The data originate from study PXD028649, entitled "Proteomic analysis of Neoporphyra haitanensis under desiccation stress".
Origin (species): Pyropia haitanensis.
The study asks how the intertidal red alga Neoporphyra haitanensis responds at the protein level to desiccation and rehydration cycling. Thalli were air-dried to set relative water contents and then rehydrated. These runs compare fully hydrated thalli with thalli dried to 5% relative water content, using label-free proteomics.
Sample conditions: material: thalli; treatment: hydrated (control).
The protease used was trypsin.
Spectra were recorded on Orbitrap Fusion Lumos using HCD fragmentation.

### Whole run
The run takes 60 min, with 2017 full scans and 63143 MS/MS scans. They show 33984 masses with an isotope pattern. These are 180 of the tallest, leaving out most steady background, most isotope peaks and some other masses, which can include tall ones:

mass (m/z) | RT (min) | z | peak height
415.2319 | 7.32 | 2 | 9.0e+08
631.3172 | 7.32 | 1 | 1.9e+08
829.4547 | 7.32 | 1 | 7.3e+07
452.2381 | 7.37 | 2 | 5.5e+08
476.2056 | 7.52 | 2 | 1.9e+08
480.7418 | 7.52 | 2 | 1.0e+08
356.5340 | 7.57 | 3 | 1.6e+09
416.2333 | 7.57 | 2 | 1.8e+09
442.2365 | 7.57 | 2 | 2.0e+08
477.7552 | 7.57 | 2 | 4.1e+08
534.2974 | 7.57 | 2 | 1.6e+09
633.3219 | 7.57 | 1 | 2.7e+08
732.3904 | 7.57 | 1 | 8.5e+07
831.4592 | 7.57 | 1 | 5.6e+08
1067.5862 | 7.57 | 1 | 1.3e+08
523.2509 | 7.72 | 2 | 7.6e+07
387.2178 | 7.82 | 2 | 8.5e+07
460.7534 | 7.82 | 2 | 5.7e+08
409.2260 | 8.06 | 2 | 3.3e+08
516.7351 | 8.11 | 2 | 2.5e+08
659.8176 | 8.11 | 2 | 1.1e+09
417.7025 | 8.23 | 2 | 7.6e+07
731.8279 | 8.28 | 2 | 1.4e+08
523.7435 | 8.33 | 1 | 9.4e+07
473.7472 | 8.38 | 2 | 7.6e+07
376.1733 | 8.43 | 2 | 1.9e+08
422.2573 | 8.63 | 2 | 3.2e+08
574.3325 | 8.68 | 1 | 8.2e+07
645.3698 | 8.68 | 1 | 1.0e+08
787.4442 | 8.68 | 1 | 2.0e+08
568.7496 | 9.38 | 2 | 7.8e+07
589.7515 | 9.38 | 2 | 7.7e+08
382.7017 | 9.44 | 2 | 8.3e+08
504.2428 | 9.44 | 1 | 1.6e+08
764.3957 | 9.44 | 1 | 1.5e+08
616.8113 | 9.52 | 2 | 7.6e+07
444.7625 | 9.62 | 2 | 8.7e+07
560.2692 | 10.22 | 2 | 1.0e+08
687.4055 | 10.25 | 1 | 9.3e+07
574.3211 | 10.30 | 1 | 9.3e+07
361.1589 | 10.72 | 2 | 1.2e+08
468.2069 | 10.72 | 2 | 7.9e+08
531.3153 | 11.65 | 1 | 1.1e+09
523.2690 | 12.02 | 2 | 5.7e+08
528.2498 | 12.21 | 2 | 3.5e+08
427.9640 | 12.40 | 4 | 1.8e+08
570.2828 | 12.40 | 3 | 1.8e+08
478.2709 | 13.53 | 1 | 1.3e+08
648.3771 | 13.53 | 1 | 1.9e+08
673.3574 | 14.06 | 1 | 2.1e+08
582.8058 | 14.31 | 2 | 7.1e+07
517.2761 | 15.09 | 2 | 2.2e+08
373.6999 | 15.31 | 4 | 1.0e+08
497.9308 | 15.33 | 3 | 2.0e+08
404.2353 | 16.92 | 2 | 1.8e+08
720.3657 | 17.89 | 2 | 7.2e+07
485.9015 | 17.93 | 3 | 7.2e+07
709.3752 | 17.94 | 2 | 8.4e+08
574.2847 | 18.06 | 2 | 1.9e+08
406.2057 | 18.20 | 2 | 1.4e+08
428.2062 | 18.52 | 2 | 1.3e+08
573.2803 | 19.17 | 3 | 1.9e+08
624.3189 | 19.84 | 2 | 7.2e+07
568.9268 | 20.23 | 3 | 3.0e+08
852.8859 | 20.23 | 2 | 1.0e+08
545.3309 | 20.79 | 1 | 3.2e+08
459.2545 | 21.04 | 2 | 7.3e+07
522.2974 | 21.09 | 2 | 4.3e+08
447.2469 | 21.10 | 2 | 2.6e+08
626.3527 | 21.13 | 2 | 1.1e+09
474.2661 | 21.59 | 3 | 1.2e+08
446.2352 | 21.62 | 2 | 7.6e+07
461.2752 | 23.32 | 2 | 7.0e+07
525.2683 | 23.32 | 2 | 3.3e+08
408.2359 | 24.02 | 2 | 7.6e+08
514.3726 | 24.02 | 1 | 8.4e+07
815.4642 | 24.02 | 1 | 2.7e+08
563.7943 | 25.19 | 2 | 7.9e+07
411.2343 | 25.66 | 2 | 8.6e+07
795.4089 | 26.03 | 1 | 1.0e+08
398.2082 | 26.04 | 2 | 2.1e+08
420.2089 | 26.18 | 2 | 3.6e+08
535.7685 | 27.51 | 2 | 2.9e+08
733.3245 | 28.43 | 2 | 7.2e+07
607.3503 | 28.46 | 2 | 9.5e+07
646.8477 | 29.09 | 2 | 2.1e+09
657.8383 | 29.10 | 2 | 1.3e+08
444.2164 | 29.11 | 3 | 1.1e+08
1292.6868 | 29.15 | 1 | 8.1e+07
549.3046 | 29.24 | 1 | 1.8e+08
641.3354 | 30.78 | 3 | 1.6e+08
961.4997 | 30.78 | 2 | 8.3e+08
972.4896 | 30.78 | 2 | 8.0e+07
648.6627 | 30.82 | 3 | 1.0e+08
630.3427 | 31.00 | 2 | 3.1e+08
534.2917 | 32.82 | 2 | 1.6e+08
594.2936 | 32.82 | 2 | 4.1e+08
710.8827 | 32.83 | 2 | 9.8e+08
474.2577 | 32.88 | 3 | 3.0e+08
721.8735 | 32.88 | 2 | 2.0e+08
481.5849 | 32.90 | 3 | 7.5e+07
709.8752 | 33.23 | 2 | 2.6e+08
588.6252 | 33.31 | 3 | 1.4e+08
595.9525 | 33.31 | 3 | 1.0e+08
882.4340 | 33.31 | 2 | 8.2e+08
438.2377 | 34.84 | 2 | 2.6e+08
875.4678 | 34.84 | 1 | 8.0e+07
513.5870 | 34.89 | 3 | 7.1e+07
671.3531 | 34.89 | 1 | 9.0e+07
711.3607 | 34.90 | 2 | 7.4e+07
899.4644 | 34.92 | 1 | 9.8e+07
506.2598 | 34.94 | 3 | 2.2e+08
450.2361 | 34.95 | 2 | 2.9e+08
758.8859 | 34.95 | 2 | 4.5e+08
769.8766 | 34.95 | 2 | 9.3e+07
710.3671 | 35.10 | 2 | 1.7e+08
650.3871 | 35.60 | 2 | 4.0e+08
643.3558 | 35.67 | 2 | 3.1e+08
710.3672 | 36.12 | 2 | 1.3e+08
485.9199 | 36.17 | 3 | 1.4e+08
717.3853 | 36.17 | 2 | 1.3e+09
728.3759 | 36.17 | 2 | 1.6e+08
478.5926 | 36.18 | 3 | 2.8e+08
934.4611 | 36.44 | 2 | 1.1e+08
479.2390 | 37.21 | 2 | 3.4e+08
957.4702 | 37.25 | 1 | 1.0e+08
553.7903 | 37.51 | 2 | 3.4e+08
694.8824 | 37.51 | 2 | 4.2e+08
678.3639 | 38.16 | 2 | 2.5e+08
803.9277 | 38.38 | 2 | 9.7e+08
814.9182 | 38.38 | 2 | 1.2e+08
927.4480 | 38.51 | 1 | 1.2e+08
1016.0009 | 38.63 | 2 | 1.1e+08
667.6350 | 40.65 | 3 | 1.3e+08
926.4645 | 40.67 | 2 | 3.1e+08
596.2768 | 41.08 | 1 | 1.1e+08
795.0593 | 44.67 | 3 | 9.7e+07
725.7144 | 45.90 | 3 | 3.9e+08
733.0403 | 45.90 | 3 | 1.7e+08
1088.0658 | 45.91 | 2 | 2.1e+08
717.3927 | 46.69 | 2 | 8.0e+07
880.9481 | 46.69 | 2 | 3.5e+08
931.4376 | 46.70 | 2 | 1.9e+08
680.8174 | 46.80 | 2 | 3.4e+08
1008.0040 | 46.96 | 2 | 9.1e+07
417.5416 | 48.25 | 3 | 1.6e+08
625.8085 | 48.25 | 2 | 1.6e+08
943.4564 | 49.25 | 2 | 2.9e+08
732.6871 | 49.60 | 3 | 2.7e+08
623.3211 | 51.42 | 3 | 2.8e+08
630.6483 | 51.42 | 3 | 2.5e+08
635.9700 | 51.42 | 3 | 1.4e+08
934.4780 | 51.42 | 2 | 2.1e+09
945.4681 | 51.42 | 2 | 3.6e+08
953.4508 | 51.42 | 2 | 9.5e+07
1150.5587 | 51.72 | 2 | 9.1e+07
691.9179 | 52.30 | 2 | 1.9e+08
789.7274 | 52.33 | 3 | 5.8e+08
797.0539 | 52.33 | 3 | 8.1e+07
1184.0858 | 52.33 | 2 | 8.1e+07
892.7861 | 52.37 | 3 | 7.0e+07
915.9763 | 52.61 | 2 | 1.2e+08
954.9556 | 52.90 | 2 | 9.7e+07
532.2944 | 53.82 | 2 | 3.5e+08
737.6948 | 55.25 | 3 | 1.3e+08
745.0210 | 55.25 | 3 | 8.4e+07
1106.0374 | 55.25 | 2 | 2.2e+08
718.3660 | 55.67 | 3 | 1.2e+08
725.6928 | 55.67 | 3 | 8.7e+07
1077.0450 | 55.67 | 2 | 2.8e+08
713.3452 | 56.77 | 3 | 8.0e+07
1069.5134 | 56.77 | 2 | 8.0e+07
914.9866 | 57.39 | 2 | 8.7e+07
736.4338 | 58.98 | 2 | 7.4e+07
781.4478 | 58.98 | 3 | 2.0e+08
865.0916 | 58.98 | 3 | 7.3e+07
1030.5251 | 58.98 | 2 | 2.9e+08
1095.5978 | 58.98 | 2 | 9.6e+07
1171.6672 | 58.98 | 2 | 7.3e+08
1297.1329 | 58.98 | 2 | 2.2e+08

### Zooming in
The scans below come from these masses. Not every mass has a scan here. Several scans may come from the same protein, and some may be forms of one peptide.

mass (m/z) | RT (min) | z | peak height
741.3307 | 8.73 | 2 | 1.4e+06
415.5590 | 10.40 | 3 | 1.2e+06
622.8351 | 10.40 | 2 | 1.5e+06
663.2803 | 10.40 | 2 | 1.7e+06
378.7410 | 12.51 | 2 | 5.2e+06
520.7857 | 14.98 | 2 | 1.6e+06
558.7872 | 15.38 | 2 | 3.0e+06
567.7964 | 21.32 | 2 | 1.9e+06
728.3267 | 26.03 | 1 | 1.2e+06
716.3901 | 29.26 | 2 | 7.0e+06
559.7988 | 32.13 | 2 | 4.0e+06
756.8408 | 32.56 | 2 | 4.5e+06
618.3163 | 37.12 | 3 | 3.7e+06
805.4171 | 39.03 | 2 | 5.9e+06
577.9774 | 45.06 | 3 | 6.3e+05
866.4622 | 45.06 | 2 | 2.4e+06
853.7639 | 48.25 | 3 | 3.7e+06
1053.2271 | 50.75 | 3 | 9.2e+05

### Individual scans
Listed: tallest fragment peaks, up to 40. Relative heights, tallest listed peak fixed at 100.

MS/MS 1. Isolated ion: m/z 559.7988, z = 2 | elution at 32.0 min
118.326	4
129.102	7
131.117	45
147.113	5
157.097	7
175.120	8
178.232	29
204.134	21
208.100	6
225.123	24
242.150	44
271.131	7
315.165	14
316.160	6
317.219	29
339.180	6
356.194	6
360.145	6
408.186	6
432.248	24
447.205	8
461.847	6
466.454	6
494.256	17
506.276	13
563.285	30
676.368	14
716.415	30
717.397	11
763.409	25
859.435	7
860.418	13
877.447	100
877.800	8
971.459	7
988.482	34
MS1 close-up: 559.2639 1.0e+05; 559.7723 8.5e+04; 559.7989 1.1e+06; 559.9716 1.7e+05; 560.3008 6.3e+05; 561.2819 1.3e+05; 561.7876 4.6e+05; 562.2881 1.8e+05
First choice: LQNSLMDIGK (confident)
Protein: Chaperone protein dnaK (dnaK, Q06W39, Pyropia haitanensis)
Fragment annotation:
y8	877.447
b2	242.150
y9-NH3	988.482
y5	563.285
y3	317.219
y7	763.409
y4	432.248
b2-NH3	225.123
y2	204.134
y9-H2O²⁺	494.256
y6	676.368
internal NSL	315.165
y8-NH3	860.418
y8-H2O	859.435
y1-H2O	129.102
b3	356.194
y1	147.113

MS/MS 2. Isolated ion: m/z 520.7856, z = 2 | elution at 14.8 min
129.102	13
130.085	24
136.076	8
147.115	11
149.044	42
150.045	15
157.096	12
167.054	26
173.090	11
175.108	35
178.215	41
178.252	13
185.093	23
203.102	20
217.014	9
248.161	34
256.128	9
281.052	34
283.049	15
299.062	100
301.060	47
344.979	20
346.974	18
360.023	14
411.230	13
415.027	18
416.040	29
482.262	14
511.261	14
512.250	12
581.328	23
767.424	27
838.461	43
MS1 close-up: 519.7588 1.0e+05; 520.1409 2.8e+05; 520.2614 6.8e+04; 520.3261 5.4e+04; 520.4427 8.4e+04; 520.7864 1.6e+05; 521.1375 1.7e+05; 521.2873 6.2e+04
First choice: TTASVVAYTK (confident)
Protein: Chaperone protein dnaK (dnaK, Q06W39, Pyropia haitanensis)
Fragment annotation:
y8	838.461
a2	175.108
y2	248.161
y7	767.424
y1-NH3	130.085
b2-H2O	185.093
y5	581.328
b2	203.102
y4	482.262
y3	411.230
y1-H2O	129.102
y1	147.115
b3-H2O	256.128
Y immonium	136.076

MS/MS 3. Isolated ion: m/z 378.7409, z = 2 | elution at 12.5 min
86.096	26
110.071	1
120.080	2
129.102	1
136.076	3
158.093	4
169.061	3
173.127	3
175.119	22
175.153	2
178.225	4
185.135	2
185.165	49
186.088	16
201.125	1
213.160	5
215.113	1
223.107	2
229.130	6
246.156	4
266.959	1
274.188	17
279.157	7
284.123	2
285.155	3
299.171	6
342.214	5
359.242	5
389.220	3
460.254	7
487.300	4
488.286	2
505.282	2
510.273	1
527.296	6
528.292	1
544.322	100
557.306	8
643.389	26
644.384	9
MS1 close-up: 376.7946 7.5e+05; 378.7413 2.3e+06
First choice: LVGQIAR (confident)
Protein: Chaperone protein dnaK (dnaK, Q06W39, Pyropia haitanensis)
Fragment annotation:
y5	544.322
a2	185.165
L/I immonium	86.096
y6	643.389
y1	175.119
internal GQ	186.088
y2-NH3	229.130
internal GQI	299.171
y5-NH3	527.296
y3	359.242
y3-NH3	342.214
b2	213.160
y4	487.300
y1-NH3	158.093
y2	246.156
internal VGQ	285.155

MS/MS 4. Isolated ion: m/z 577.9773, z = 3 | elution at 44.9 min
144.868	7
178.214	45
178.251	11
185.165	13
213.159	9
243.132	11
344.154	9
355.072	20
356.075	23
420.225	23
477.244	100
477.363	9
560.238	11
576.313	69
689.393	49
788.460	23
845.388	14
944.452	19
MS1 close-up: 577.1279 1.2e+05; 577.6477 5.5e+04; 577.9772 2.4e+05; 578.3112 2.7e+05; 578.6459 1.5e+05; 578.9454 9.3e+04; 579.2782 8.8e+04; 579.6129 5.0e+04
First choice: LEASSIDEVVLVGGSTR (fairly confident)
Protein: Chaperone protein dnaK (dnaK, Q06W39, Pyropia haitanensis)
Fragment annotation:
y5	477.244
y6	576.313
y7	689.393
y8	788.460
y4	420.225
b9	944.452
b8	845.388
internal VL-CO	185.165
b2	243.132
internal VL	213.159

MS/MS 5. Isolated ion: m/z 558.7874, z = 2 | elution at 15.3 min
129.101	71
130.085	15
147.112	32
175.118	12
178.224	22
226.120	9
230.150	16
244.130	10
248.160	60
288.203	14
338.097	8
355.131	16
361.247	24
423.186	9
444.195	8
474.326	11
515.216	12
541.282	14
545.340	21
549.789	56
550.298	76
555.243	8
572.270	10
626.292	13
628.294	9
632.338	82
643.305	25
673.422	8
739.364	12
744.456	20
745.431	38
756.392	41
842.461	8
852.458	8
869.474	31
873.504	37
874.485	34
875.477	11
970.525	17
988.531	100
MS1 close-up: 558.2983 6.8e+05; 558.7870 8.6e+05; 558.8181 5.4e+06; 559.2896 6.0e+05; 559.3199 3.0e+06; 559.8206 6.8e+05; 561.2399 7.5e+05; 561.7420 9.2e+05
First choice: QNEISQEIR (fairly confident)
Protein: Chaperone protein dnaK (dnaK, Q06W39, Pyropia haitanensis)
Fragment annotation:
y5	632.338
parent-H2O²⁺	549.789
y6	745.431
b3-NH3	355.131
y2	288.203
y1	175.118
b5	572.270
b5-NH3	555.243

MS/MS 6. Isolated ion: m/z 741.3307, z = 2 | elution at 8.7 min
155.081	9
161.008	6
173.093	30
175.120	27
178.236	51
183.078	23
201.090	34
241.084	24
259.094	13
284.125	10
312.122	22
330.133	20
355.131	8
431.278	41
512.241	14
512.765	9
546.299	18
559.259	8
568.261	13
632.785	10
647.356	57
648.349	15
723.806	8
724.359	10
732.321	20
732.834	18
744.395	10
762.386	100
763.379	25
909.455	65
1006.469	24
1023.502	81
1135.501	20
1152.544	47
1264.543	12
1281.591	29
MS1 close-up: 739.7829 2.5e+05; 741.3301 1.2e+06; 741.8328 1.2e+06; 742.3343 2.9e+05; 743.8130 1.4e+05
First choice: EAEENFDTDQKR (confident)
Protein: Chaperone protein dnaK (dnaK, Q06W39, Pyropia haitanensis)
Fragment annotation:
y6	762.386
y8	1023.502
y7	909.455
y5	647.356
y9	1152.544
y3	431.278
b2	201.090
a2	173.093
y10	1281.591
y1	175.120
internal EE-H2O	241.084
y8-NH3	1006.469
b2-H2O	183.078
b3-H2O	312.122
b3	330.133
parent-NH3²⁺	732.834
y9-NH3²⁺	568.261
internal EE	259.094
y10-NH3²⁺	632.785

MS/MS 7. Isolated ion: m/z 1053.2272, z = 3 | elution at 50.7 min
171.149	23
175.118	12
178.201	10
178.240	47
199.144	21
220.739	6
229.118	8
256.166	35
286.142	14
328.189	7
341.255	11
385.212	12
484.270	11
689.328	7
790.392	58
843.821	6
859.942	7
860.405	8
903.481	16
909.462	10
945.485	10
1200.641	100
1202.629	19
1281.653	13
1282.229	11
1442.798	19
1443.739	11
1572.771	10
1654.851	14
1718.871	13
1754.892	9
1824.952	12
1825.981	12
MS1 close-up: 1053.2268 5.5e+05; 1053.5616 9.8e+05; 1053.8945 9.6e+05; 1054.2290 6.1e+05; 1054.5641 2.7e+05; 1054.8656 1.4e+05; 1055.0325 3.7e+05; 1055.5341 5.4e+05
First choice: VVGIDLGTTNSVIAVM(ox)EGGKPTVIPNAEGFR (fairly confident)
Protein: Chaperone protein dnaK (dnaK, Q06W39, Pyropia haitanensis)
Fragment annotation:
y11	1200.641
y7	790.392
b3	256.166
a2	171.149
b2	199.144
y14	1442.798
y8	903.481
y16-CH4SO	1654.851
internal GID	286.142
b26-NH3²⁺	1281.653
y16	1718.871
internal VGID	385.212
y1	175.118
b5	484.270
y17²⁺	909.462
b18-H2O	1754.892
internal ID	229.118
y16²⁺	859.942

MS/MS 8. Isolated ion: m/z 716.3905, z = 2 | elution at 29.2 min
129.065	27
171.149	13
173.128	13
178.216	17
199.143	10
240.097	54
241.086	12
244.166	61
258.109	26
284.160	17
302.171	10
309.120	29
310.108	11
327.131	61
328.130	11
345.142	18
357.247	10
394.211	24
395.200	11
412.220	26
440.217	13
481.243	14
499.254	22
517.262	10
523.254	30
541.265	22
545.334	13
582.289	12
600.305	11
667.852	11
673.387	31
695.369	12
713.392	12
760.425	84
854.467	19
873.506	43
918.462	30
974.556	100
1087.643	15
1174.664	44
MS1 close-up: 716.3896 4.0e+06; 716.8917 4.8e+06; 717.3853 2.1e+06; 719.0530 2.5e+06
First choice: EQSITISGASTLPK (confident)
Protein: Chaperone protein dnaK (dnaK, Q06W39, Pyropia haitanensis)
Fragment annotation:
y10	974.556
y8	760.425
b3-H2O	327.131
y2	244.166
b2-H2O	240.097
y12	1174.664
y9	873.506
y7	673.387
internal GA	129.065
b2	258.109
b5-H2O	541.265
b3	345.142
internal SIT-H2O	284.160
y11	1087.643
y5	545.334
b4-H2O	440.217
b2-NH3	241.086
internal SIT	302.171
y3	357.247

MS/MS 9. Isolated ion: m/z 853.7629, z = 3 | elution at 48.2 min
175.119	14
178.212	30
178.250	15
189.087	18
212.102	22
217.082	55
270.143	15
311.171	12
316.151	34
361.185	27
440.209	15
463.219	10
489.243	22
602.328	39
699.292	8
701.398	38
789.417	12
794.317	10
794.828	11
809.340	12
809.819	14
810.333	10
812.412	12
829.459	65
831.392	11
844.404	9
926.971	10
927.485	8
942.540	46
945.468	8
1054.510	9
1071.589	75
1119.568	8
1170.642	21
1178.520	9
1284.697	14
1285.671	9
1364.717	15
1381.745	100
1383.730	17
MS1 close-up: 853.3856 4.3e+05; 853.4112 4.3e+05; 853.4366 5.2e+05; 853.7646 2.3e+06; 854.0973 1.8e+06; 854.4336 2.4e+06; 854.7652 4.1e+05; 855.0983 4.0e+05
First choice: SEVFSTAVDNQPNVEIQVLQGER (confident)
Protein: Chaperone protein dnaK (dnaK, Q06W39, Pyropia haitanensis)
Fragment annotation:
y12	1381.745
y9	1071.589
y7	829.459
b2	217.082
y8	942.540
y5	602.328
y6	701.398
b3	316.151
y3	361.185
y4	489.243
internal PN	212.102
y10	1170.642
a2	189.087
y12-NH3	1364.717
y11	1284.697
y1	175.119
internal PNV	311.171
b4	463.219
b11	1178.520

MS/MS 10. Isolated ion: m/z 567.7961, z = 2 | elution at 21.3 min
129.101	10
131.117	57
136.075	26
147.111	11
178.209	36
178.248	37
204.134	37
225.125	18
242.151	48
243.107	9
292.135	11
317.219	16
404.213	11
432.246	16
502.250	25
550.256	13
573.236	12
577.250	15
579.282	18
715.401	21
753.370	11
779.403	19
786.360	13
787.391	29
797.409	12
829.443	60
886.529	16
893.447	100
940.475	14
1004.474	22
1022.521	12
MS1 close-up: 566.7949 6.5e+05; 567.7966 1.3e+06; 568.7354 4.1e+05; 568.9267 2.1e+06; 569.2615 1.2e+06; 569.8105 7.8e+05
Relative to scan 1, the neutral mass is about 15.99 Da heavier. Shared peaks include that scan's b2, y1, y2, y3 and y4. Moved by the same mass: scan 1's y5 to 579.282, y7 to 779.403, y8 to 893.447.
First choice: LQNSLM(ox)DIGK (confident)
Protein: Chaperone protein dnaK (dnaK, Q06W39, Pyropia haitanensis)
Fragment annotation:
y8	893.447
y8-CH4SO	829.443
b2	242.151
y2	204.134
y9-H2O²⁺	502.250
y9-NH3	1004.474
y7-CH4SO	715.401
y7	779.403
b2-NH3	225.125
y5	579.282
y4	432.246
y3	317.219
y1	147.111
y1-H2O	129.101
internal QN	243.107

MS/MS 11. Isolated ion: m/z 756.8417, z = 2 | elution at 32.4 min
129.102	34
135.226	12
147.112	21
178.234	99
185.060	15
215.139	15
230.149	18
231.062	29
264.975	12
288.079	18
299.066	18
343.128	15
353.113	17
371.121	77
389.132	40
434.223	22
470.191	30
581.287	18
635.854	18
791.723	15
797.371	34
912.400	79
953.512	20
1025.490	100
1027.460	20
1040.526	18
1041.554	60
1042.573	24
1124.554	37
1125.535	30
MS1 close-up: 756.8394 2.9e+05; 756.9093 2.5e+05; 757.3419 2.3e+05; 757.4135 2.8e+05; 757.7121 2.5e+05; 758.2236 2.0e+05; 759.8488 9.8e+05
First choice: DDGTVIDTDFSEAK (confident)
Protein: Chaperone protein dnaK (dnaK, Q06W39, Pyropia haitanensis)
Fragment annotation:
y9	1025.490
y8	912.400
b4-H2O	371.121
b4	389.132
y10	1124.554
y1-H2O	129.102
y7	797.371
b5-H2O	470.191
b2	231.062
y4	434.223
y1	147.112
b3	288.079
y5	581.287

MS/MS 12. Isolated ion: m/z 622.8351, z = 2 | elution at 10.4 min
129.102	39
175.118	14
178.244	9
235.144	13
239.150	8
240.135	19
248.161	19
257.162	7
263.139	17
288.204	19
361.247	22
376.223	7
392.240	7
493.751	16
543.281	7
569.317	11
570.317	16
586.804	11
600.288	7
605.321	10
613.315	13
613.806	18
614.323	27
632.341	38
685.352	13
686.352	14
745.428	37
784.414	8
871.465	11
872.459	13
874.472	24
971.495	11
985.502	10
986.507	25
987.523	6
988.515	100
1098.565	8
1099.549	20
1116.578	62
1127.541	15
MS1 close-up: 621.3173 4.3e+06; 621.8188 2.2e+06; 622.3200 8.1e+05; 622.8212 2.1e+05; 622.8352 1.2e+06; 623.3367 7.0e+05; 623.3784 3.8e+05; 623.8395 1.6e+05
Compared with scan 5, this peptide measures about 128.10 Da heavier. The peaks in common include scan 5's y1, y2, y5 and y6.
First choice: KQNEISQEIR (confident)
Protein: Chaperone protein dnaK (dnaK, Q06W39, Pyropia haitanensis)
Fragment annotation:
y8	988.515
y9	1116.578
y5	632.341
y6	745.428
parent-NH3²⁺	614.323
y7	874.472
y9-NH3	1099.549
b2-NH3	240.135
y2	288.204
y1	175.118
y8-NH3	971.495
y9-H2O	1098.565
b2-H2O	239.150
b2	257.162

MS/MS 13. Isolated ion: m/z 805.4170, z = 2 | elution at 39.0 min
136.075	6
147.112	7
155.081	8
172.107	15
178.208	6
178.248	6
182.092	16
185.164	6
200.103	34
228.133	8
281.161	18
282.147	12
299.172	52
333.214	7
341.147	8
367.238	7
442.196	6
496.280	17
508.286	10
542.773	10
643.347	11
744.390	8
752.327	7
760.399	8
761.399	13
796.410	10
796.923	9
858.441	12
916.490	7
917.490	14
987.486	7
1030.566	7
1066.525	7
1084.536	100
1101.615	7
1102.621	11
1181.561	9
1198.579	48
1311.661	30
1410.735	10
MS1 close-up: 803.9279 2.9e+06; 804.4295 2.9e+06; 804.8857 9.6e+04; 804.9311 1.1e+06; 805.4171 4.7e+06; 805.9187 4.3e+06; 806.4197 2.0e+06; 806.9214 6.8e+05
First choice: QAVINPENTFYSVK (confident)
Protein: Chaperone protein dnaK (dnaK, Q06W39, Pyropia haitanensis)
Fragment annotation:
y9	1084.536
b3	299.172
y10	1198.579
b2	200.103
y11	1311.661
b3-H2O	281.161
y4	496.280
b2-H2O	182.092
a2	172.107
y7	858.441
b3-NH3	282.147
y5	643.347
parent-H2O²⁺	796.410
y12	1410.735
y9²⁺	542.773
b5-H2O	508.286
y10-NH3	1181.561
y6	744.390
internal NPE	341.147
internal IN	228.133
y3	333.214
y8	987.486
internal PENTFY	752.327
y9-H2O	1066.525
y1	147.112
Y immonium	136.075
internal PENT	442.196

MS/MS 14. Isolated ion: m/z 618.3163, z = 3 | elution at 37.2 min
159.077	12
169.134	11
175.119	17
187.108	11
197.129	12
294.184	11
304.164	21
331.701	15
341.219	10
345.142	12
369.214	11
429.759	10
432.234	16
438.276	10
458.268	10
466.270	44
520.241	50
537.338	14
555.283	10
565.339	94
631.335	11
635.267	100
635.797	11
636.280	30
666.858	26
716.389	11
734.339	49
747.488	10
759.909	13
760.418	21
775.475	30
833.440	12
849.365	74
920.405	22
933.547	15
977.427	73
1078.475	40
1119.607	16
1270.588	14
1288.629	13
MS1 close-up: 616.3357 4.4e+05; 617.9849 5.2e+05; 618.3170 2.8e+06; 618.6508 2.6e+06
First choice: GEFSVALVADGTNRPYR selected as M+1 (fairly confident)
Protein: Uncharacterized protein (I4F81_003593, A0ACC3BT12, Pyropia yezoensis)
Fragment annotation:
b5	520.241
y12²⁺	666.858
y1	175.119
y7²⁺	432.234
y14²⁺	759.909
y15²⁺	833.440
a2	159.077
y13²⁺	716.389
y11²⁺	631.335

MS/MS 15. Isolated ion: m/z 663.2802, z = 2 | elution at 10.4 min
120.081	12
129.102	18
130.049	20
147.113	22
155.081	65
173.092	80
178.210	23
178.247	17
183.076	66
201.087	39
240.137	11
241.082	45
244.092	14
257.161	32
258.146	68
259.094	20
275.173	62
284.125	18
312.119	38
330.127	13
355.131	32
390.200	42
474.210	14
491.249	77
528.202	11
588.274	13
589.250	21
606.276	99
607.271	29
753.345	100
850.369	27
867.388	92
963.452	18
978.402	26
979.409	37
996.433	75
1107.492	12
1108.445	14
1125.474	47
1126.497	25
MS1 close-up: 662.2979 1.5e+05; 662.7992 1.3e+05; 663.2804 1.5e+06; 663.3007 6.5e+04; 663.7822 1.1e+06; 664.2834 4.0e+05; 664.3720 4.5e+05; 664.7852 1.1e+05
Relative to scan 6, this peptide measures about 156.10 Da lighter. Shared peaks include that scan's b2 and b3. Shifted by that mass: scan 6's y3 to 275.173 (y2 here), y5 to 491.249 (y4 here), y6 to 606.276 (y5 here), y7 to 753.345 (y6 here), y8 to 867.388 (y7 here).
First choice: EAEENFDTDQK (confident)
Protein: Chaperone protein dnaK (dnaK, Q06W39, Pyropia haitanensis)
Fragment annotation:
y6	753.345
y5	606.276
y7	867.388
a2	173.092
y4	491.249
y8	996.433
y2-NH3	258.146
b2-H2O	183.076
y2	275.173
y9	1125.474
internal EE-H2O	241.082
y3	390.200
b2	201.087
b3-H2O	312.119
y8-NH3	979.409
y2-H2O	257.161
y7-NH3	850.369
y1	147.113
y5-NH3	589.250
internal EE	259.094
y1-H2O	129.102
internal EN	244.092
y9-NH3	1108.445
b3	330.127
F immonium	120.081

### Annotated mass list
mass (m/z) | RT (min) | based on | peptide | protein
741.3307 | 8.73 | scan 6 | EAEENFDTDQKR | dnaK
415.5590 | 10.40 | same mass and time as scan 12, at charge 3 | KQNEISQEIR | dnaK
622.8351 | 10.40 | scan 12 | KQNEISQEIR | dnaK
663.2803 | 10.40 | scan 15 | EAEENFDTDQK | dnaK
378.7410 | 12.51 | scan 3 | LVGQIAR | dnaK
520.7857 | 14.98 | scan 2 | TTASVVAYTK | dnaK
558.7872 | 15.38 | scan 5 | QNEISQEIR | dnaK
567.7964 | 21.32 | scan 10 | LQNSLM(ox)DIGK | dnaK
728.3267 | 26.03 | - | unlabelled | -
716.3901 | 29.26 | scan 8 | EQSITISGASTLPK | dnaK
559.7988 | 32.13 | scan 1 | LQNSLMDIGK | dnaK
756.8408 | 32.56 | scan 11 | DDGTVIDTDFSEAK | dnaK
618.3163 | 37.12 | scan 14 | GEFSVALVADGTNRPYR selected as M+1 | Uncharacterized protein (A0ACC3BT12)
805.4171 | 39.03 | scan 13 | QAVINPENTFYSVK | dnaK
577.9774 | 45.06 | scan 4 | LEASSIDEVVLVGGSTR | dnaK
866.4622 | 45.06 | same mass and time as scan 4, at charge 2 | LEASSIDEVVLVGGSTR | dnaK
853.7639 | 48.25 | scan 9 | SEVFSTAVDNQPNVEIQVLQGER | dnaK
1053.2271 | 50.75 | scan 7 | VVGIDLGTTNSVIAVM(ox)EGGKPTVIPNAEGFR | dnaK

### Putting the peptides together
- Scans 1, 2, 3, 4, 5, 6, 7, 8, 9, 10, 11, 12, 13 and 15: 13 peptides of Chaperone protein dnaK (dnaK, Q06W39, Pyropia haitanensis). These scans cover residues 4-44, 49-55, 57-70, 76-85, 323-339, 417-439, 490-503, 512-523, 585-594 and 608-621 of its 621 residues.